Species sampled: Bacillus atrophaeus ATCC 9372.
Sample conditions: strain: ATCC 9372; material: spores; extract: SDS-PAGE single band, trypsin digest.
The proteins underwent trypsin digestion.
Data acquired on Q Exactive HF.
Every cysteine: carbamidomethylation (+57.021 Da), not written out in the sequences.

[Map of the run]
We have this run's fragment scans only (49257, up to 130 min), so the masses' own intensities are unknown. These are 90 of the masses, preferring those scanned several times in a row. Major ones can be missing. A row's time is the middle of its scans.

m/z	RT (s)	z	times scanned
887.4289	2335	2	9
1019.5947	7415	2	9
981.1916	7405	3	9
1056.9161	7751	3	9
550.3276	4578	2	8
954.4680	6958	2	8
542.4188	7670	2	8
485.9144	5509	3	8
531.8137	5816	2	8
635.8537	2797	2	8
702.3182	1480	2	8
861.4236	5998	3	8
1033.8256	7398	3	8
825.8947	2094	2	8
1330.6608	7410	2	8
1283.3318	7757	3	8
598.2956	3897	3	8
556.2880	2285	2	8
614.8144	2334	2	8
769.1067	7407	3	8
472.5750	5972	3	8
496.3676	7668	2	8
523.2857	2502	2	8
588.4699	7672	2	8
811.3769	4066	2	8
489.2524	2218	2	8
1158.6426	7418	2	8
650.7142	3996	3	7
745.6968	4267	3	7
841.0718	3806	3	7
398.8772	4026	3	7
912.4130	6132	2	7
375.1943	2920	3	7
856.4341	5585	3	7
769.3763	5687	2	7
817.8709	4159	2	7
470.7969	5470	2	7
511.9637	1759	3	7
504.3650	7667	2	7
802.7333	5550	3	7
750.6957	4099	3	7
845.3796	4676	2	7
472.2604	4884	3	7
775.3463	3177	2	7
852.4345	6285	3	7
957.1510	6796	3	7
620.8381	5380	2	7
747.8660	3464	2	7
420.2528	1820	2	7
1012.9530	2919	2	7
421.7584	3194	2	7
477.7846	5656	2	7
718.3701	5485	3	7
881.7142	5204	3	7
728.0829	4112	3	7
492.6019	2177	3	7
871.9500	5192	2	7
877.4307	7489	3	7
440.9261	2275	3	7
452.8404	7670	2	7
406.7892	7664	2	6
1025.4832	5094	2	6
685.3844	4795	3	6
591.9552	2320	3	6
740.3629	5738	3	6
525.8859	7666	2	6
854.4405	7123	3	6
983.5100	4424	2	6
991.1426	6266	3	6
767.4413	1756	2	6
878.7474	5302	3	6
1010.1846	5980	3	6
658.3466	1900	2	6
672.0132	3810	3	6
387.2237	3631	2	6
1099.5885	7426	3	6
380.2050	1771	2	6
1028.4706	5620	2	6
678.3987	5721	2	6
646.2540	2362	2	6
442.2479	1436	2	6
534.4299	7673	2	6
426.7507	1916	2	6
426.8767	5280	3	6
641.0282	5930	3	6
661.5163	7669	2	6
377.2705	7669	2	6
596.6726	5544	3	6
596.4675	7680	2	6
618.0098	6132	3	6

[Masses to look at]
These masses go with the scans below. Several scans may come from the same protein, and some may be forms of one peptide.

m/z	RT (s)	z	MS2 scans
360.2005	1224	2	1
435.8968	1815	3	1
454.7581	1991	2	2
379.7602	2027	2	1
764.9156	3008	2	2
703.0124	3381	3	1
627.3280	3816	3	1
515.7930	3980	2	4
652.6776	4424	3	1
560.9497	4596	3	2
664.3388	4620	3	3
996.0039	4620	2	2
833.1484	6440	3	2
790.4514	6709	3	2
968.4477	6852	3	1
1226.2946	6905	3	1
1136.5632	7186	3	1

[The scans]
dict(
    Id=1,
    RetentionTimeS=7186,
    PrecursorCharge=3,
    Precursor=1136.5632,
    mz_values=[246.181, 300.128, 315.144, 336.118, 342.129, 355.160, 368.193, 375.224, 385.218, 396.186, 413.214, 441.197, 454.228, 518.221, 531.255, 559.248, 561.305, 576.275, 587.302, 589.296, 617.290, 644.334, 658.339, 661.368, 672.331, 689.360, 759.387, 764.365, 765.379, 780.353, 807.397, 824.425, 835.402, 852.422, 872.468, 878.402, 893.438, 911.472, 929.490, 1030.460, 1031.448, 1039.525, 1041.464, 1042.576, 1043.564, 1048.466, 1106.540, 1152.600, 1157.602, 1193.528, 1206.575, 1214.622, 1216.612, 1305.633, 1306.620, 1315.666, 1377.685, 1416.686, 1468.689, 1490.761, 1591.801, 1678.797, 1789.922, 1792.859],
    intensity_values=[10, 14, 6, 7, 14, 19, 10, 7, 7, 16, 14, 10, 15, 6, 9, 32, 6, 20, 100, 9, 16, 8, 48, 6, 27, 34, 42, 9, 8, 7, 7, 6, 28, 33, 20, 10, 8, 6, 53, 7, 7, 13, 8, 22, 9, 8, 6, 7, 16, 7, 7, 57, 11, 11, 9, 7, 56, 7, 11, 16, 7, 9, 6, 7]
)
Putative peptide: QGNIYIYPEQVYFNSTLYGDLGLTAPDEVK
Reliability: 0.99
Protein: Iron hydroxamate-binding lipoprotein (BATR1942_19455, A0ABM5M3R6)
Identified fragments:
587.302 → y5
1214.622 → y12
1377.685 → y13
929.490 → y9
658.339 → y6
759.387 → y7
689.360 → b6
852.422 → b7
559.248 → b5-NH3
835.402 → b7-NH3
672.331 → b6-NH3
1042.576 → y10
872.468 → y8
576.275 → b5
355.160 → internal PEQ
1157.602 → y11
1490.761 → y14
617.290 → internal PEQVY
396.186 → b4-NH3
454.228 → internal PEQV
413.214 → b4
342.129 → internal PDE
300.128 → b3
1305.633 → b11
441.197 → internal PDEV
246.181 → y2
385.218 → a4
336.118 → internal YGD
375.224 → y3
1591.801 → y15
1416.686 → y25++
1206.575 → b10
911.472 → y9-H2O
824.425 → a7
518.221 → internal YPEQ
661.368 → a6

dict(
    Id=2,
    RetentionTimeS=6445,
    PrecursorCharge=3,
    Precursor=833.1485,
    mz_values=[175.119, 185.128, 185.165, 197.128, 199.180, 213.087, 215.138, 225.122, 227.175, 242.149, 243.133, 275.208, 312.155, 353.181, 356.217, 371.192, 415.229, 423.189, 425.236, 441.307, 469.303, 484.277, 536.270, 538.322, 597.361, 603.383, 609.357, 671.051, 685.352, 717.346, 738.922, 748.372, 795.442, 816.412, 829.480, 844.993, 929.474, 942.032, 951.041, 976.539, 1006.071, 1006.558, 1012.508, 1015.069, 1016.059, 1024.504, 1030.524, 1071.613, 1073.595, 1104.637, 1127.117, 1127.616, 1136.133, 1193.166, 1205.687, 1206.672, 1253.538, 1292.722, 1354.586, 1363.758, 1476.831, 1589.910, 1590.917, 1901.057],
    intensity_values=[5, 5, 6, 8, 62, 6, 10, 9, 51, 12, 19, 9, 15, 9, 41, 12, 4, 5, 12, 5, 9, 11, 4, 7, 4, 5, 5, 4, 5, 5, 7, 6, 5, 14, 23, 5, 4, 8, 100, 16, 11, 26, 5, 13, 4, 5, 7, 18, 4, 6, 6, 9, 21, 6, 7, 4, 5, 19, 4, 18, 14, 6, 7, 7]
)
Putative peptide: ILELQPDVILASTKFPENTIKK
Reliability: 0.99
Protein: Iron hydroxamate-binding lipoprotein (BATR1942_19455, A0ABM5M3R6)
Identified fragments:
951.041 → y17++
199.180 → a2
227.175 → b2
356.217 → b3
1006.558 → y18-NH3++
829.480 → y7
1136.133 → y20++
243.133 → internal LE
1363.758 → y12
1071.613 → y19++
976.539 → y8
312.155 → internal PDV
1476.831 → y13
1015.069 → y18++
425.236 → internal PDVI
242.149 → internal LQ
371.192 → internal ELQ
1006.071 → y18-H2O++
484.277 → internal LELQ
215.138 → internal TI
353.181 → internal ELQ-H2O
275.208 → y2
469.303 → b4
1127.616 → y20-NH3++
225.122 → internal LE-H2O
197.128 → internal TI-H2O
942.032 → y17-H2O++
1205.687 → y10
1901.057 → y17
1590.917 → y14 iso1
738.922 → y13++
538.322 → internal PDVIL
1589.910 → y14
1104.637 → y9
1127.117 → y20-H2O++
213.087 → internal PD
844.993 → y15++
609.357 → internal PDVILA
185.128 → internal LA
441.307 → a4
603.383 → y5
597.361 → b5

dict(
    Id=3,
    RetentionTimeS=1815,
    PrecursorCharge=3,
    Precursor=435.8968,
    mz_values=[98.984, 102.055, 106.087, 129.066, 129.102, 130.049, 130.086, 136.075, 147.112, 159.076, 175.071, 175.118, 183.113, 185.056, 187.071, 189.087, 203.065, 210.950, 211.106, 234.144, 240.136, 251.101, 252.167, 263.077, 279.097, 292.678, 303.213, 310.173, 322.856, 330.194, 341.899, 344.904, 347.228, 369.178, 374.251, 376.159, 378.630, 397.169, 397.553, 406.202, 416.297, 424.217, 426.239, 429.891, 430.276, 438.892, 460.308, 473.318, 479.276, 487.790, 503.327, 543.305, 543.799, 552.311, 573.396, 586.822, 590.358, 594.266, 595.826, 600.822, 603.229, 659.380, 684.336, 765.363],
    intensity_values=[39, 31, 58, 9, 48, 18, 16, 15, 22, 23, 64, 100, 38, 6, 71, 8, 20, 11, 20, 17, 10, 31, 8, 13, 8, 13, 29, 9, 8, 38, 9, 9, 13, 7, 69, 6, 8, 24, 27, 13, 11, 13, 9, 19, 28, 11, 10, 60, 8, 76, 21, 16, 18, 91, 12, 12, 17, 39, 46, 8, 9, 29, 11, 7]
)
Putative peptide: DSEDRLSSLKR
Reliability: 0.99
Protein: S1 motif domain-containing protein (BATR1942_18925, A0ABM5M3U1)
Identified fragments:
175.118 → y1
552.311 → y9++
487.790 → y8++
175.071 → a2
595.826 → y10++
102.055 → E immonium
303.213 → y2
430.276 → y7++
397.553 → y10+++
503.327 → y4
203.065 → b2
429.891 → p-H2O+++
543.799 → y9-NH3++
590.358 → y5
543.305 → y9-H2O++
586.822 → y10-H2O++
416.297 → y3
603.229 → b5
479.276 → y8-NH3++
252.167 → y4++
185.056 → b2-H2O

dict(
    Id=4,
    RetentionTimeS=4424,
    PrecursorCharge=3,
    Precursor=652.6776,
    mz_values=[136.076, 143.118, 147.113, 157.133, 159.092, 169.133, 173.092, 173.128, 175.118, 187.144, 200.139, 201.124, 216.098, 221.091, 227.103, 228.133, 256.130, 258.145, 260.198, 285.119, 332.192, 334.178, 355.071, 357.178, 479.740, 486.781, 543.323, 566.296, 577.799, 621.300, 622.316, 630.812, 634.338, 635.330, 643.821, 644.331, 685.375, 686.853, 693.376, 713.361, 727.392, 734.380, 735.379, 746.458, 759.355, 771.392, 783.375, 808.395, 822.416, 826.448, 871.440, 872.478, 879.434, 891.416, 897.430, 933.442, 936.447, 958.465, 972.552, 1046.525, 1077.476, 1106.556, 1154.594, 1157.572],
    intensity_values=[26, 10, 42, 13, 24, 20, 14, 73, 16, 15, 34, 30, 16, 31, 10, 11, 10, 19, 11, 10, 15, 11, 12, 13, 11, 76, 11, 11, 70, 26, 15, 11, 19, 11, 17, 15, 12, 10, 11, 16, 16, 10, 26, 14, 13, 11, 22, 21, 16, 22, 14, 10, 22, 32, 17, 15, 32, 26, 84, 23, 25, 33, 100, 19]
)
Putative peptide: LSNTATTIPVSHISSNWK
Reliability: 0.99
Protein: Iron hydroxamate-binding lipoprotein (BATR1942_19455, A0ABM5M3R6)
Identified fragments:
1154.594 → y10
173.128 → a2
577.799 → y10++
147.113 → y1
201.124 → b2
735.379 → y13++
621.300 → y5
958.465 → y8
159.092 → W immonium
634.338 → y11++
871.440 → y7
479.740 → y8++
734.380 → y6

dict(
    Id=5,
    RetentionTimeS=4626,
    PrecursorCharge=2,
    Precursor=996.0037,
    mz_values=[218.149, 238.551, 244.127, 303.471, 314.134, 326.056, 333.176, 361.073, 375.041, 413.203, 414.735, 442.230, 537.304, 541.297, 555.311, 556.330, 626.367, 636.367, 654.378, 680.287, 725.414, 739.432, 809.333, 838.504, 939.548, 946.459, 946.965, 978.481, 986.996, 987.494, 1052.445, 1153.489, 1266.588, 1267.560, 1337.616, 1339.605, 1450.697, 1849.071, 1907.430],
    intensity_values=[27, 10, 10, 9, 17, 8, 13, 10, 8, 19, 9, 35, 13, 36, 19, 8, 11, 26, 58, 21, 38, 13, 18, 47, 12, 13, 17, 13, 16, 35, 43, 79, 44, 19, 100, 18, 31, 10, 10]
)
Putative peptide: VPTDKIAITGSVESMEDAK
Reliability: 0.99
Protein: Iron hydroxamate-binding lipoprotein (BATR1942_19455, A0ABM5M3R6)
Identified fragments:
1337.616 → y13
1153.489 → y11
654.378 → b6
838.504 → b8
1266.588 → y12
1052.445 → y10
725.414 → b7
541.297 → b5
442.230 → internal PTDK
987.494 → p-NH3++
1450.697 → y14
218.149 → y2
636.367 → b6-H2O
680.287 → y6
413.203 → b4
555.311 → internal PTDKI
809.333 → y7
314.134 → internal PTD
946.965 → y18++ iso1
986.996 → p-H2O++
333.176 → y3
946.459 → y18++
939.548 → b9
244.127 → internal DK

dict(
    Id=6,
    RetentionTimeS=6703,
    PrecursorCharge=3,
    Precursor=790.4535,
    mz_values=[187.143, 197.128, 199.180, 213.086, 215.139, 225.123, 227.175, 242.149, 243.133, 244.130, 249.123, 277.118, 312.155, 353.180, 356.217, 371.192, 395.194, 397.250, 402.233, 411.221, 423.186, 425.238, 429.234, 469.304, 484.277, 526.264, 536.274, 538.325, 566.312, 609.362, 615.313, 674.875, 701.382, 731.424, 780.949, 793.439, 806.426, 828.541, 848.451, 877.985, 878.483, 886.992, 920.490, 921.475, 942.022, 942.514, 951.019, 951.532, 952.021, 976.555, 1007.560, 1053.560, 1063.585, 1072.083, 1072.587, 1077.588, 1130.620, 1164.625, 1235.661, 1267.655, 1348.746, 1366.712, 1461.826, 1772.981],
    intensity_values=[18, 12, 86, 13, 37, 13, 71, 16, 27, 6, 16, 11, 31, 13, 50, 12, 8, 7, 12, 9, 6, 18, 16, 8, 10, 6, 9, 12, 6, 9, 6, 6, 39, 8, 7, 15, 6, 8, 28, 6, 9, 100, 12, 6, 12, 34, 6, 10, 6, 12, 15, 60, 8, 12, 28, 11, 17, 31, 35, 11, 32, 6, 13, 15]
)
Relative to scan 2, this peptide measures about 128.09 Da lighter. Shared peaks include that scan's b2, b3 and b4. Moved by the same mass: that scan's y7 to 701.382 (y6 here), y8 to 848.451 (y7 here), y9 to 976.555 (y8 here), y10 to 1077.588 (y9 here), y12 to 1235.661 (y11 here).
Putative peptide: ILELQPDVILASTKFPENTIK
Reliability: 0.90
Protein: Iron hydroxamate-binding lipoprotein (BATR1942_19455, A0ABM5M3R6)
Identified fragments:
886.992 → y16++
199.180 → a2
227.175 → b2
356.217 → b3
701.382 → y6
1235.661 → y11
942.514 → y17-NH3++
1348.746 → y12
312.155 → internal PDV
1164.625 → y10
848.451 → y7
1072.587 → y19++ iso1
243.133 → internal LE
425.238 → internal PDVI
242.149 → internal LQ
1772.981 → y16
1007.560 → y18++
1461.826 → y13
353.180 → internal ELQ-H2O
213.086 → internal PD
225.123 → internal LE-H2O
538.325 → internal PDVIL
371.192 → internal ELQ
1072.083 → y19++
942.022 → y17-H2O++
976.555 → y8
1077.588 → y9
484.277 → internal LELQ
878.483 → y16-NH3++
609.362 → internal PDVILA
731.424 → y13++
469.304 → b4
780.949 → y14++
674.875 → y12++
877.985 → y16-H2O++
951.019 → y17++
Probably co-isolated: TLVDVPYPFTISTK/2 at m/z 790.93, with b2 215.139, b4 429.234, y7 793.439, y9 1053.560, y11 1267.655

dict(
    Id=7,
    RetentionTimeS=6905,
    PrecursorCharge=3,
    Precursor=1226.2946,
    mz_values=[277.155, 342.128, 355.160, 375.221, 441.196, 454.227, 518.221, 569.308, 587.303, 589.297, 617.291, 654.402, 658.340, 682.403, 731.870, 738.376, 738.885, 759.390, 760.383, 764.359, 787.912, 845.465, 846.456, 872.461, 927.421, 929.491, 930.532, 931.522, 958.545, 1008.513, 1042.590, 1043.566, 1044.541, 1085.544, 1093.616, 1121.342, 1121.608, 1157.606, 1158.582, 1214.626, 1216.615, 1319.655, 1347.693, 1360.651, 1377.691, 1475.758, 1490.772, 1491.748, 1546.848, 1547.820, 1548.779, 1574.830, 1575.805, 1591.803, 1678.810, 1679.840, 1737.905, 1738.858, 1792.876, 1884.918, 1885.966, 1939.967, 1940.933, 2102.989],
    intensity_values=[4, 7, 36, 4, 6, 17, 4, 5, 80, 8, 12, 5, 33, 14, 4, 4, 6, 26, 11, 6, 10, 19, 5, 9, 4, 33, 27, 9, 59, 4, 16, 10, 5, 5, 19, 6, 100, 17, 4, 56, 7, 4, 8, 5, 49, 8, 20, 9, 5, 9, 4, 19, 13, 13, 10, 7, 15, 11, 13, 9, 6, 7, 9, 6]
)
Relative to scan 1, this peptide measures about 269.19 Da heavier. The peaks in common include that scan's y8, y9, y10, y11, y12, y13, y14 and y15. Shifted by that mass: that scan's b4 to 682.403 (b6 here), b5 to 845.465 (b7 here), b6 to 958.545 (b8 here), b7 to 1121.608 (b9 here), b10 to 1475.758 (b12 here).
Putative peptide: IRQGNIYIYPEQVYFNSTLYGDLGLTAPDEVK
Reliability: 0.99
Protein: Iron hydroxamate-binding lipoprotein (BATR1942_19455, A0ABM5M3R6)
Identified fragments:
1121.608 → b9
587.303 → y5
958.545 → b8
1214.626 → y12
1377.691 → y13
355.160 → internal PEQ
929.491 → y9
658.340 → y6
759.390 → y7
1490.772 → y14
1574.830 → b13
845.465 → b7
1093.616 → a9
1157.606 → y11
454.227 → internal PEQV
1042.590 → y10
1737.905 → b14
682.403 → b6
1792.876 → y17
1591.803 → y15
617.291 → internal PEQVY
787.912 → b13++
872.461 → y8
1347.693 → b11
1475.758 → b12
342.128 → internal PDE
1939.967 → y18
441.196 → internal PDEV
764.359 → internal PEQVYF
2102.989 → y19
569.308 → b5
654.402 → a6
1360.651 → y13-NH3
1085.544 → b18-NH3++
375.221 → y3
738.376 → b12++
518.221 → internal YPEQ
277.155 → internal IY

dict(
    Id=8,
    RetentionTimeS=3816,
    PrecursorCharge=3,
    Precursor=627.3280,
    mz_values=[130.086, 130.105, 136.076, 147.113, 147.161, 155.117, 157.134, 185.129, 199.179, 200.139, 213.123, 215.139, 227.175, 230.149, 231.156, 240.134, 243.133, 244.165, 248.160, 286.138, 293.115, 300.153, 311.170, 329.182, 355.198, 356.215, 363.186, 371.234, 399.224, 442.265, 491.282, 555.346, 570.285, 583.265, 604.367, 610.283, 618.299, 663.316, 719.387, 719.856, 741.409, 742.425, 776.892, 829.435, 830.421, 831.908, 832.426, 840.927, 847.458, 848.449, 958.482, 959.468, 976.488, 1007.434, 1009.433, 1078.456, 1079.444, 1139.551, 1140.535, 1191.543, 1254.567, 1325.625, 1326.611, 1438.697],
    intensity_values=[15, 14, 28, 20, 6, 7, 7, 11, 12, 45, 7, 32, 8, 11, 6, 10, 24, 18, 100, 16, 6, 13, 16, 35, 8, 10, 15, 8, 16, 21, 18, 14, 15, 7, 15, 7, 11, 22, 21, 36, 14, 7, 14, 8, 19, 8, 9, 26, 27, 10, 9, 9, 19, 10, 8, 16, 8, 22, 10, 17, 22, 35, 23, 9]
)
Putative peptide: AKEIIADYEQDLKDTK
Reliability: 0.99
Protein: Iron hydroxamate-binding lipoprotein (BATR1942_19455, A0ABM5M3R6)
Identified fragments:
248.160 → y2
200.139 → b2
719.856 → y12++
329.182 → b3
1325.625 → y11
215.139 → internal EI-CO
136.076 → Y immonium
847.458 → y7
840.927 → y14++
243.133 → internal EI
663.316 → y11++
1139.551 → y9
1254.567 → y10
442.265 → b4
719.387 → y6
147.113 → y1
830.421 → y7-NH3
976.488 → y8
491.282 → y4
311.170 → b3-H2O
604.367 → y5
130.086 → y1-NH3
363.186 → y3
570.285 → y9++
555.346 → b5
741.409 → b7
300.153 → internal IAD
199.179 → internal II-CO
230.149 → y2-H2O
185.129 → internal IA
356.215 → internal EII
959.468 → y8-NH3
958.482 → y8-H2O
1438.697 → y12
831.908 → y14-H2O++
829.435 → y7-H2O
227.175 → internal II
213.123 → b4-NH3++
157.134 → internal IA-CO
293.115 → internal YE

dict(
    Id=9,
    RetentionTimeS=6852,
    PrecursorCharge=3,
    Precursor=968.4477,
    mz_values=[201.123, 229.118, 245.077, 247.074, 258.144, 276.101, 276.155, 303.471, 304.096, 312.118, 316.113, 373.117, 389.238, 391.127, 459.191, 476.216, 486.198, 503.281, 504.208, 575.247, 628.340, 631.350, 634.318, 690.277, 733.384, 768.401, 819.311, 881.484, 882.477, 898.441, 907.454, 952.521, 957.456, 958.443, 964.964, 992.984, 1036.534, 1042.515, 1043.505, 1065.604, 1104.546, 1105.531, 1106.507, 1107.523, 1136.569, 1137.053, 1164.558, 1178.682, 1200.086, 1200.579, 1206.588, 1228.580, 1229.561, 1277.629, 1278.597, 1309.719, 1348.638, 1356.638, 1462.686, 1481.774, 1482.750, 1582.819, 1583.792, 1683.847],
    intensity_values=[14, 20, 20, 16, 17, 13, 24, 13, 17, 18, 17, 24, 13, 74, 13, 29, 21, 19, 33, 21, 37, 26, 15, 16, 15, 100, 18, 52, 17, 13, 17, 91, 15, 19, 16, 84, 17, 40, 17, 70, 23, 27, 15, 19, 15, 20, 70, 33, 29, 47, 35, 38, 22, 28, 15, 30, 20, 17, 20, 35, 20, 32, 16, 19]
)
Putative peptide: SGMDLADEVGDETTGDMLLAIHQNIEK via the M+1 peak
Reliability: 0.90
Protein: DNA-protecting protein, ferritin (BATR1942_13110, A0ABN3ZCV6)
Identified fragments:
768.401 → y6
952.521 → y8
992.984 → y18++
391.127 → b4
1164.558 → y21++
1065.604 → y9
881.484 → y7
1200.579 → y22++ iso1
1042.515 → y19++
1481.774 → y13
504.208 → b5
1178.682 → y10
1582.819 → y14
1309.719 → y11
476.216 → a5
1200.086 → y22++
631.350 → y5
373.117 → b4-H2O
276.155 → y2
486.198 → b5-H2O
575.247 → b6
229.118 → internal DL
245.077 → internal DE
1683.847 → y15
503.281 → y4
819.311 → b8
258.144 → y2-H2O
316.113 → internal ADE
304.096 → internal GMD
690.277 → b7
247.074 → internal MD
201.123 → internal DL-CO
276.101 → b3
389.238 → y3
898.441 → y16-NH3++

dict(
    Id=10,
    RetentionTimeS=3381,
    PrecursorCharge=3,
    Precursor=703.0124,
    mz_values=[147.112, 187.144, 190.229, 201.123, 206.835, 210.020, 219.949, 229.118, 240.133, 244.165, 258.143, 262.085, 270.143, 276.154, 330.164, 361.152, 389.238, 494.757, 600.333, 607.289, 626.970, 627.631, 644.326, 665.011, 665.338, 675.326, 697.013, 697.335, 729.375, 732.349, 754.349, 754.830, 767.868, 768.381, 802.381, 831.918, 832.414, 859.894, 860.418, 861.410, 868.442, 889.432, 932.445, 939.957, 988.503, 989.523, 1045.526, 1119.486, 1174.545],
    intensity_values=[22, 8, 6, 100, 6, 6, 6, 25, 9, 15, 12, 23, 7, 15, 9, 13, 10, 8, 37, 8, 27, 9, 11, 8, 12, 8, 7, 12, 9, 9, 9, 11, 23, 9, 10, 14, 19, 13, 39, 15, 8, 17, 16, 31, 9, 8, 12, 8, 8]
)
Putative peptide: DITDKATSTGEKMEPNIEK
Reliability: 0.99
Protein: Iron hydroxamate-binding lipoprotein (BATR1942_19455, A0ABM5M3R6)
Identified fragments:
201.123 → a2
860.418 → y7
600.333 → y5
939.957 → y17++
626.970 → y17+++
229.118 → b2
767.868 → y14++
147.112 → y1
832.414 → y15++ iso1
889.432 → y16++
276.154 → y2
831.918 → y15++
859.894 → b16++
258.143 → y2-H2O
697.335 → p-NH3+++
644.326 → b6
389.238 → y3
729.375 → y6
988.503 → y8
330.164 → b3
754.349 → b14++
732.349 → y13++
494.757 → y8++
697.013 → p-H2O+++

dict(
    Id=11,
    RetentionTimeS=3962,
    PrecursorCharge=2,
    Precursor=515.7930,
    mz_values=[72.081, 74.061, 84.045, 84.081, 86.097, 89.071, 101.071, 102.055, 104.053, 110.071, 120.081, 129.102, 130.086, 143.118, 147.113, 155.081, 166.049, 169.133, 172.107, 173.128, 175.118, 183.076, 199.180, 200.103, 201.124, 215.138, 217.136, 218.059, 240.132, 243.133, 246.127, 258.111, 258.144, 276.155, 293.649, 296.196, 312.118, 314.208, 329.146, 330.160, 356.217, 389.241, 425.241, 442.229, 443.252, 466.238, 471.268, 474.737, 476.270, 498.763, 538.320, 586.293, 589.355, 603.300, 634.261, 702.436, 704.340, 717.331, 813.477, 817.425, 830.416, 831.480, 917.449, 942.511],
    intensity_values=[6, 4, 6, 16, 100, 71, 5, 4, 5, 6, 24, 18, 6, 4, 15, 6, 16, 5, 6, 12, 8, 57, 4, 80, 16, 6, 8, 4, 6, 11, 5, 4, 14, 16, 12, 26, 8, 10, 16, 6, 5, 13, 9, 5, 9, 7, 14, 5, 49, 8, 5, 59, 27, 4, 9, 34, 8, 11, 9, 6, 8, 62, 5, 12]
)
Putative peptide: AQELISLEK
Reliability: 0.99
Protein: Iron hydroxamate-binding lipoprotein (BATR1942_19455, A0ABM5M3R6)
Identified fragments:
86.097 → L/I immonium
200.103 → b2
831.480 → y7
183.076 → b2-NH3
476.270 → y4
702.436 → y6
589.355 → y5
129.102 → y1-H2O
329.146 → b3
84.081 → K-NH3 immonium
276.155 → y2
147.113 → y1
258.144 → y2-H2O
471.268 → y8-H2O++
389.241 → y3
942.511 → y8-NH3
243.133 → internal EL
813.477 → y7-H2O
443.252 → internal ELIS
312.118 → b3-NH3
215.138 → internal EL-CO
84.045 → E-H2O immonium
130.086 → y1-NH3
172.107 → a2
356.217 → internal ELI
442.229 → b4
101.071 → Q immonium
102.055 → E immonium
Probably co-isolated: LSLMPENAR/2 at m/z 515.77, with y1 175.118, b2 201.124, b3 314.208, y5 586.293, y6 717.331, y7 830.416, y8 917.449

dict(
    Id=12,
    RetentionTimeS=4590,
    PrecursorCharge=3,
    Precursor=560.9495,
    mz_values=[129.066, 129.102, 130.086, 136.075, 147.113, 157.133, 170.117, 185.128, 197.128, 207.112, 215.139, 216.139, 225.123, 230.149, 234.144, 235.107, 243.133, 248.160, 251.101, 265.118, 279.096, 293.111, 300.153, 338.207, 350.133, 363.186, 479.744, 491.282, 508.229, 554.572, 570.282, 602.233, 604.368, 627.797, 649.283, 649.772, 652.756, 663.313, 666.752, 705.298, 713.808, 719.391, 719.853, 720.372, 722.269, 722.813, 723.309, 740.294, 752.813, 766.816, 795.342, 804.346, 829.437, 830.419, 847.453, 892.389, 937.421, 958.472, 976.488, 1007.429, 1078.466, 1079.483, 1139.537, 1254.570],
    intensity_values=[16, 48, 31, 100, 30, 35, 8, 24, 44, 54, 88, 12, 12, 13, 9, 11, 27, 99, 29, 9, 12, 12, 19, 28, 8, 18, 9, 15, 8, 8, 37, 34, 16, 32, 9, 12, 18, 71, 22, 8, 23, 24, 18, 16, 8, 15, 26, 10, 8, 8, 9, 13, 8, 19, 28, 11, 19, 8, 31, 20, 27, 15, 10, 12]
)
Relative to scan 8, this peptide measures about 199.14 Da lighter. Recurring here: scan 8's y5, y6, y7, y8, y9++, y10, y11++ and y12++. Shifted by that mass: scan 8's b4 to 243.133 (b2 here).
Putative peptide: EIIADYEQDLKDTK
Reliability: 0.99
Protein: Iron hydroxamate-binding lipoprotein (BATR1942_19455, A0ABM5M3R6)
Identified fragments:
136.075 → Y immonium
248.160 → y2
215.139 → a2
663.313 → y11++
129.102 → y1-H2O
570.282 → y9++
157.133 → internal IA-CO
627.797 → y10++
976.488 → y8
130.086 → y1-NH3
147.113 → y1
251.101 → internal DY-CO
847.453 → y7
338.207 → b3-H2O
243.133 → b2
719.391 → y6
185.128 → internal IA
830.419 → y7-NH3
300.153 → internal IAD
363.186 → y3
719.853 → y12++
604.368 → y5
491.282 → y4
230.149 → y2-H2O
1254.570 → y10
293.111 → internal YE
279.096 → internal DY
225.123 → b2-H2O
479.744 → y8-H2O++
265.118 → internal YE-CO
829.437 → y7-H2O
350.133 → internal ADY
958.472 → y8-H2O

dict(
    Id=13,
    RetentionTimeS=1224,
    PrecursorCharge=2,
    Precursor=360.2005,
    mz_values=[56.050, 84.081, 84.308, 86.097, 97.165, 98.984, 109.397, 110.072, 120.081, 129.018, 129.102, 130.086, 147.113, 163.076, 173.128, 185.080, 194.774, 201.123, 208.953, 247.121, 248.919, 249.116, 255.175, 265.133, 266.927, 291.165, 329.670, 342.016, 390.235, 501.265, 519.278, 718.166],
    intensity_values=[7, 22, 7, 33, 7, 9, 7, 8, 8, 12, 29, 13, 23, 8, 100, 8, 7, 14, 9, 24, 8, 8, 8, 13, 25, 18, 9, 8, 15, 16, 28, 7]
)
Putative peptide: SIEVGSK
Reliability: 0.99
Protein: S1 motif domain-containing protein (BATR1942_18925, A0ABM5M3U1)
Identified fragments:
173.128 → a2
86.097 → L/I immonium
129.102 → y1-H2O
519.278 → y5
147.113 → y1
84.081 → K-NH3 immonium
291.165 → y3
501.265 → y5-H2O
390.235 → y4
201.123 → b2
130.086 → y1-NH3

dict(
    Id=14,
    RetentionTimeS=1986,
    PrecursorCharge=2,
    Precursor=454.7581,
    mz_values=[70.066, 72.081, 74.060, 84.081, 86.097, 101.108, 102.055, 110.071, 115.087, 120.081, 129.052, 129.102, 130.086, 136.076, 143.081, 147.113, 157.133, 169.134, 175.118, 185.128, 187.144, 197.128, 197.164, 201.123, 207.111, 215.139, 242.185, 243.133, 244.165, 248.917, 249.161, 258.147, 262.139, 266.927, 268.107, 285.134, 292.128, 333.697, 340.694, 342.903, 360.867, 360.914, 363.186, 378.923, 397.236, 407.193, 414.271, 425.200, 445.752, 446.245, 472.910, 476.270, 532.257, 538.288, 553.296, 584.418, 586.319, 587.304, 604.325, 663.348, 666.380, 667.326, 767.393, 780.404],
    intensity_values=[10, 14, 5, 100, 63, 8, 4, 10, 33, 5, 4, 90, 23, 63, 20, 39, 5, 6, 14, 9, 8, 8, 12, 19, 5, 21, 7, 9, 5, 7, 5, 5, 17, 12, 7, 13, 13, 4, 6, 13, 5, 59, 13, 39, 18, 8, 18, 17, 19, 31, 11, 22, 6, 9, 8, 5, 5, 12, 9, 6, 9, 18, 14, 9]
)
Putative peptide: KIEYLDK
Reliability: 0.85
Alternative assignments: ELLKYDK, 0.10
More than one peptide fits the precursor and some of the fragments.
Protein: Iron hydroxamate-binding lipoprotein (BATR1942_19455, A0ABM5M3R6)
Identified fragments (top candidate):
84.081 → K-NH3 immonium
129.102 → y1-H2O
136.076 → Y immonium
86.097 → L/I immonium
147.113 → y1
446.245 → p-NH3++
130.086 → y1-NH3
445.752 → p-H2O++
667.326 → y5
262.139 → y2
538.288 → y4
780.404 → y6
101.108 → a1
242.185 → b2
102.055 → E immonium
Probably co-isolated: AAYQLSEK/2 at m/z 455.24, with b2 143.081, y3 363.186, y4 476.270, y5 604.325, y6 767.393

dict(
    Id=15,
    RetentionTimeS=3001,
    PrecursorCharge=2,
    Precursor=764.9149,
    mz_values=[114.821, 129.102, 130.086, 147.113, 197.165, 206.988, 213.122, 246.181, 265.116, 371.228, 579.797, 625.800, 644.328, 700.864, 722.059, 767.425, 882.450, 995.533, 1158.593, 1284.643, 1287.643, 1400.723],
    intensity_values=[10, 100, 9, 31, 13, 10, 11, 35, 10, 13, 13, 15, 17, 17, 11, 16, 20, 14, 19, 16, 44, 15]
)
Against scan 14, this peptide measures about 620.31 Da heavier. The peaks in common include scan 14's y1. Shifted by that mass: that scan's y2 to 882.450 (y7 here), y4 to 1158.593 (y9 here), y5 to 1287.643 (y10 here), y6 to 1400.723 (y11 here).
Putative peptide: KIEYLDKTYEVK
Reliability: 0.99
Protein: Iron hydroxamate-binding lipoprotein (BATR1942_19455, A0ABM5M3R6)
Identified fragments:
129.102 → y1-H2O
1287.643 → y10
246.181 → y2
147.113 → y1
882.450 → y7
1158.593 → y9
700.864 → y11++
644.328 → y10++
767.425 → y6
1400.723 → y11
995.533 → y8
371.228 → b3
579.797 → y9++
265.116 → internal TY
130.086 → y1-NH3

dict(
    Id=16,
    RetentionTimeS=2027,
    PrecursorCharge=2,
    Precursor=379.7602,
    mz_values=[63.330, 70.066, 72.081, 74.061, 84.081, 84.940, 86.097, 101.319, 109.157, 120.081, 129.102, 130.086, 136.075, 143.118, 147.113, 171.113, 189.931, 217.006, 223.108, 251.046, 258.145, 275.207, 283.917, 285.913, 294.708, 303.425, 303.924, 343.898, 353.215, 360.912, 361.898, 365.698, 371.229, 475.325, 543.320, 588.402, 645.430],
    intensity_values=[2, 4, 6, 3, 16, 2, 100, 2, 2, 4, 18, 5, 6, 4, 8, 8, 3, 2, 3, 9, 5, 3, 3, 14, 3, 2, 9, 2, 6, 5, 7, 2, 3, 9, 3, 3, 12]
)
Putative peptide: IGLSIKK
Reliability: 0.90
Alternative assignments: LGISKIK, 0.05
More than one peptide fits the precursor and some of the fragments.
Protein: S1 motif domain-containing protein (BATR1942_18925, A0ABM5M3U1)
Identified fragments (top candidate):
86.097 → L/I immonium
129.102 → y1-H2O
84.081 → K-NH3 immonium
645.430 → y6
475.325 → y4
171.113 → b2
147.113 → y1
353.215 → b4-H2O
130.086 → y1-NH3
258.145 → internal GLS
143.118 → a2
275.207 → y2
294.708 → y5++
371.229 → b4
588.402 → y5

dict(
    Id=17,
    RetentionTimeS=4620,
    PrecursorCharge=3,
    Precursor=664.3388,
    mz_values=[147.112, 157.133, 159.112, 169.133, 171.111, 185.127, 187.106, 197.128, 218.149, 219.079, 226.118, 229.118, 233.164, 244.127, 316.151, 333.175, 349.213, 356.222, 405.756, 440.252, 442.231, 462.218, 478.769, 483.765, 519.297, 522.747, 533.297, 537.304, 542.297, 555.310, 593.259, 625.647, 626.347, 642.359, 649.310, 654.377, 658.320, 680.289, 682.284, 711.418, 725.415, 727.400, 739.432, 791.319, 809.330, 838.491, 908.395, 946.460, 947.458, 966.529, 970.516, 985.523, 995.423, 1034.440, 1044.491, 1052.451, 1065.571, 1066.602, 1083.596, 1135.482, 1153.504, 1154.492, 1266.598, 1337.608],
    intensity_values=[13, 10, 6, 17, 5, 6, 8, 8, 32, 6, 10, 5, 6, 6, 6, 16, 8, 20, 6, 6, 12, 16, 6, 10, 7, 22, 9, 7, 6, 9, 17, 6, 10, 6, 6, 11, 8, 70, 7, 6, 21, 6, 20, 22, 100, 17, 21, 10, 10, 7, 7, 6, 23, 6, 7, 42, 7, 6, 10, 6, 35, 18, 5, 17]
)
Same neutral mass as scan 5, at another charge and at about the same time. Recurring here: that scan's y3, y6, y7, y10, y11, y12, y13 and y18++.
Putative peptide: VPTDKIAITGSVESMEDAK
Reliability: 0.99
Protein: Iron hydroxamate-binding lipoprotein (BATR1942_19455, A0ABM5M3R6)
Identified fragments:
809.330 → y7
680.289 → y6
1052.451 → y10
1153.504 → y11
218.149 → y2
995.423 → y9
791.319 → y7-H2O
908.395 → y8
725.415 → b7
1337.608 → y13
838.491 → b8
593.259 → y5
169.133 → a2
462.218 → y4
333.175 → y3
147.112 → y1
442.231 → internal PTDK
654.377 → b6
157.133 → internal IA-CO
1083.596 → b11
946.460 → y18++
626.347 → internal PTDKIA
555.310 → internal PTDKI
533.297 → b11-H2O++
658.320 → p-H2O+++
197.128 → b2
187.106 → internal SV
1065.571 → b11-H2O
159.112 → internal SV-CO
1135.482 → y11-H2O
185.127 → internal IA
1034.440 → y10-H2O
244.127 → internal DK
542.297 → b11++
219.079 → internal SM
316.151 → y3-NH3
1266.598 → y12
229.118 → internal VE

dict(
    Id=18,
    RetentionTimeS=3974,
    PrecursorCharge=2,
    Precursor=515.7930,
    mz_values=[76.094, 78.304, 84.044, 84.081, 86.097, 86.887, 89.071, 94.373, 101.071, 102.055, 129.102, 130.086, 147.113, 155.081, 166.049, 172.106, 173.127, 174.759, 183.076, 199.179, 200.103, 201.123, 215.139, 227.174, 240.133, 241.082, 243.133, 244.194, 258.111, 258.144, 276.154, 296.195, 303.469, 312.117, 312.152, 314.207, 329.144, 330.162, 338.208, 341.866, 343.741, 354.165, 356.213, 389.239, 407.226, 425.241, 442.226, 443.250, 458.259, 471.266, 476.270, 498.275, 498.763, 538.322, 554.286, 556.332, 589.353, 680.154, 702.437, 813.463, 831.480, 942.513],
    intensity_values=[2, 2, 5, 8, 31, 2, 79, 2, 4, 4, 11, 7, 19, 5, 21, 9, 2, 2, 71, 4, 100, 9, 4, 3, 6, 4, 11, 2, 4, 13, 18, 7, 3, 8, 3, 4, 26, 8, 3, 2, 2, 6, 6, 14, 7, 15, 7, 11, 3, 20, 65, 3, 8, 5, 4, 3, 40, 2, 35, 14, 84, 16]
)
Same precursor as scan 11 and at about the same time. Shared peaks include that scan's b4, y1, y2, y3, y4, y5, y6 and y7.
Putative peptide: AQELISLEK
Reliability: 0.99
Protein: Iron hydroxamate-binding lipoprotein (BATR1942_19455, A0ABM5M3R6)
Identified fragments:
200.103 → b2
831.480 → y7
183.076 → b2-NH3
476.270 → y4
589.353 → y5
702.437 → y6
86.097 → L/I immonium
329.144 → b3
471.266 → y8-H2O++
147.113 → y1
276.154 → y2
942.513 → y8-NH3
813.463 → y7-H2O
389.239 → y3
258.144 → y2-H2O
243.133 → internal EL
129.102 → y1-H2O
443.250 → internal ELIS
172.106 → a2
201.123 → internal IS
84.081 → K-NH3 immonium
330.162 → internal SLE
312.117 → b3-NH3
296.195 → internal LIS-H2O
442.226 → b4
130.086 → y1-NH3
84.044 → E-H2O immonium
314.207 → internal LIS
215.139 → internal EL-CO
101.071 → Q immonium
199.179 → internal LI-CO
102.055 → E immonium
312.152 → internal SLE-H2O
227.174 → internal LI
458.259 → y4-H2O
173.127 → internal IS-CO

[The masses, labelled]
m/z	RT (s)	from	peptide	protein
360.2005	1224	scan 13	SIEVGSK	S1 motif domain-containing protein (A0ABM5M3U1)
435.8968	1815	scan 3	DSEDRLSSLKR	S1 motif domain-containing protein (A0ABM5M3U1)
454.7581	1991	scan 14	KIEYLDK	Iron hydroxamate-binding lipoprotein (A0ABM5M3R6)
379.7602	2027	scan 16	IGLSIKK	S1 motif domain-containing protein (A0ABM5M3U1)
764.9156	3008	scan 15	KIEYLDKTYEVK	Iron hydroxamate-binding lipoprotein (A0ABM5M3R6)
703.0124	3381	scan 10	DITDKATSTGEKMEPNIEK	Iron hydroxamate-binding lipoprotein (A0ABM5M3R6)
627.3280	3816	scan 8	AKEIIADYEQDLKDTK	Iron hydroxamate-binding lipoprotein (A0ABM5M3R6)
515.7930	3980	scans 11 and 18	AQELISLEK	Iron hydroxamate-binding lipoprotein (A0ABM5M3R6)
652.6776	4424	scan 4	LSNTATTIPVSHISSNWK	Iron hydroxamate-binding lipoprotein (A0ABM5M3R6)
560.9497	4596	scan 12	EIIADYEQDLKDTK	Iron hydroxamate-binding lipoprotein (A0ABM5M3R6)
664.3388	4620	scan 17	VPTDKIAITGSVESMEDAK	Iron hydroxamate-binding lipoprotein (A0ABM5M3R6)
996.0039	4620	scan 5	VPTDKIAITGSVESMEDAK	Iron hydroxamate-binding lipoprotein (A0ABM5M3R6)
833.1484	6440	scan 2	ILELQPDVILASTKFPENTIKK	Iron hydroxamate-binding lipoprotein (A0ABM5M3R6)
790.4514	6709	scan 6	ILELQPDVILASTKFPENTIK	Iron hydroxamate-binding lipoprotein (A0ABM5M3R6)
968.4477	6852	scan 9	SGMDLADEVGDETTGDMLLAIHQNIEK via the M+1 peak	DNA-protecting protein, ferritin (A0ABN3ZCV6)
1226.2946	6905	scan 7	IRQGNIYIYPEQVYFNSTLYGDLGLTAPDEVK	Iron hydroxamate-binding lipoprotein (A0ABM5M3R6)
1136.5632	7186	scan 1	QGNIYIYPEQVYFNSTLYGDLGLTAPDEVK	Iron hydroxamate-binding lipoprotein (A0ABM5M3R6)

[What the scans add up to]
- Scans 1, 2, 4, 5, 6, 7, 8, 10, 11, 12, 14, 15, 17 and 18: 12 peptides of Iron hydroxamate-binding lipoprotein (BATR1942_19455, A0ABM5M3R6). These scans cover residues 40-70, 92-150, 166-181, 198-229 and 233-241 of its 317 residues.
- Scans 3, 13 and 16: 3 peptides of S1 motif domain-containing protein (BATR1942_18925, A0ABM5M3U1). These scans cover residues 2-8, 69-75 and 104-114 of its 128 residues.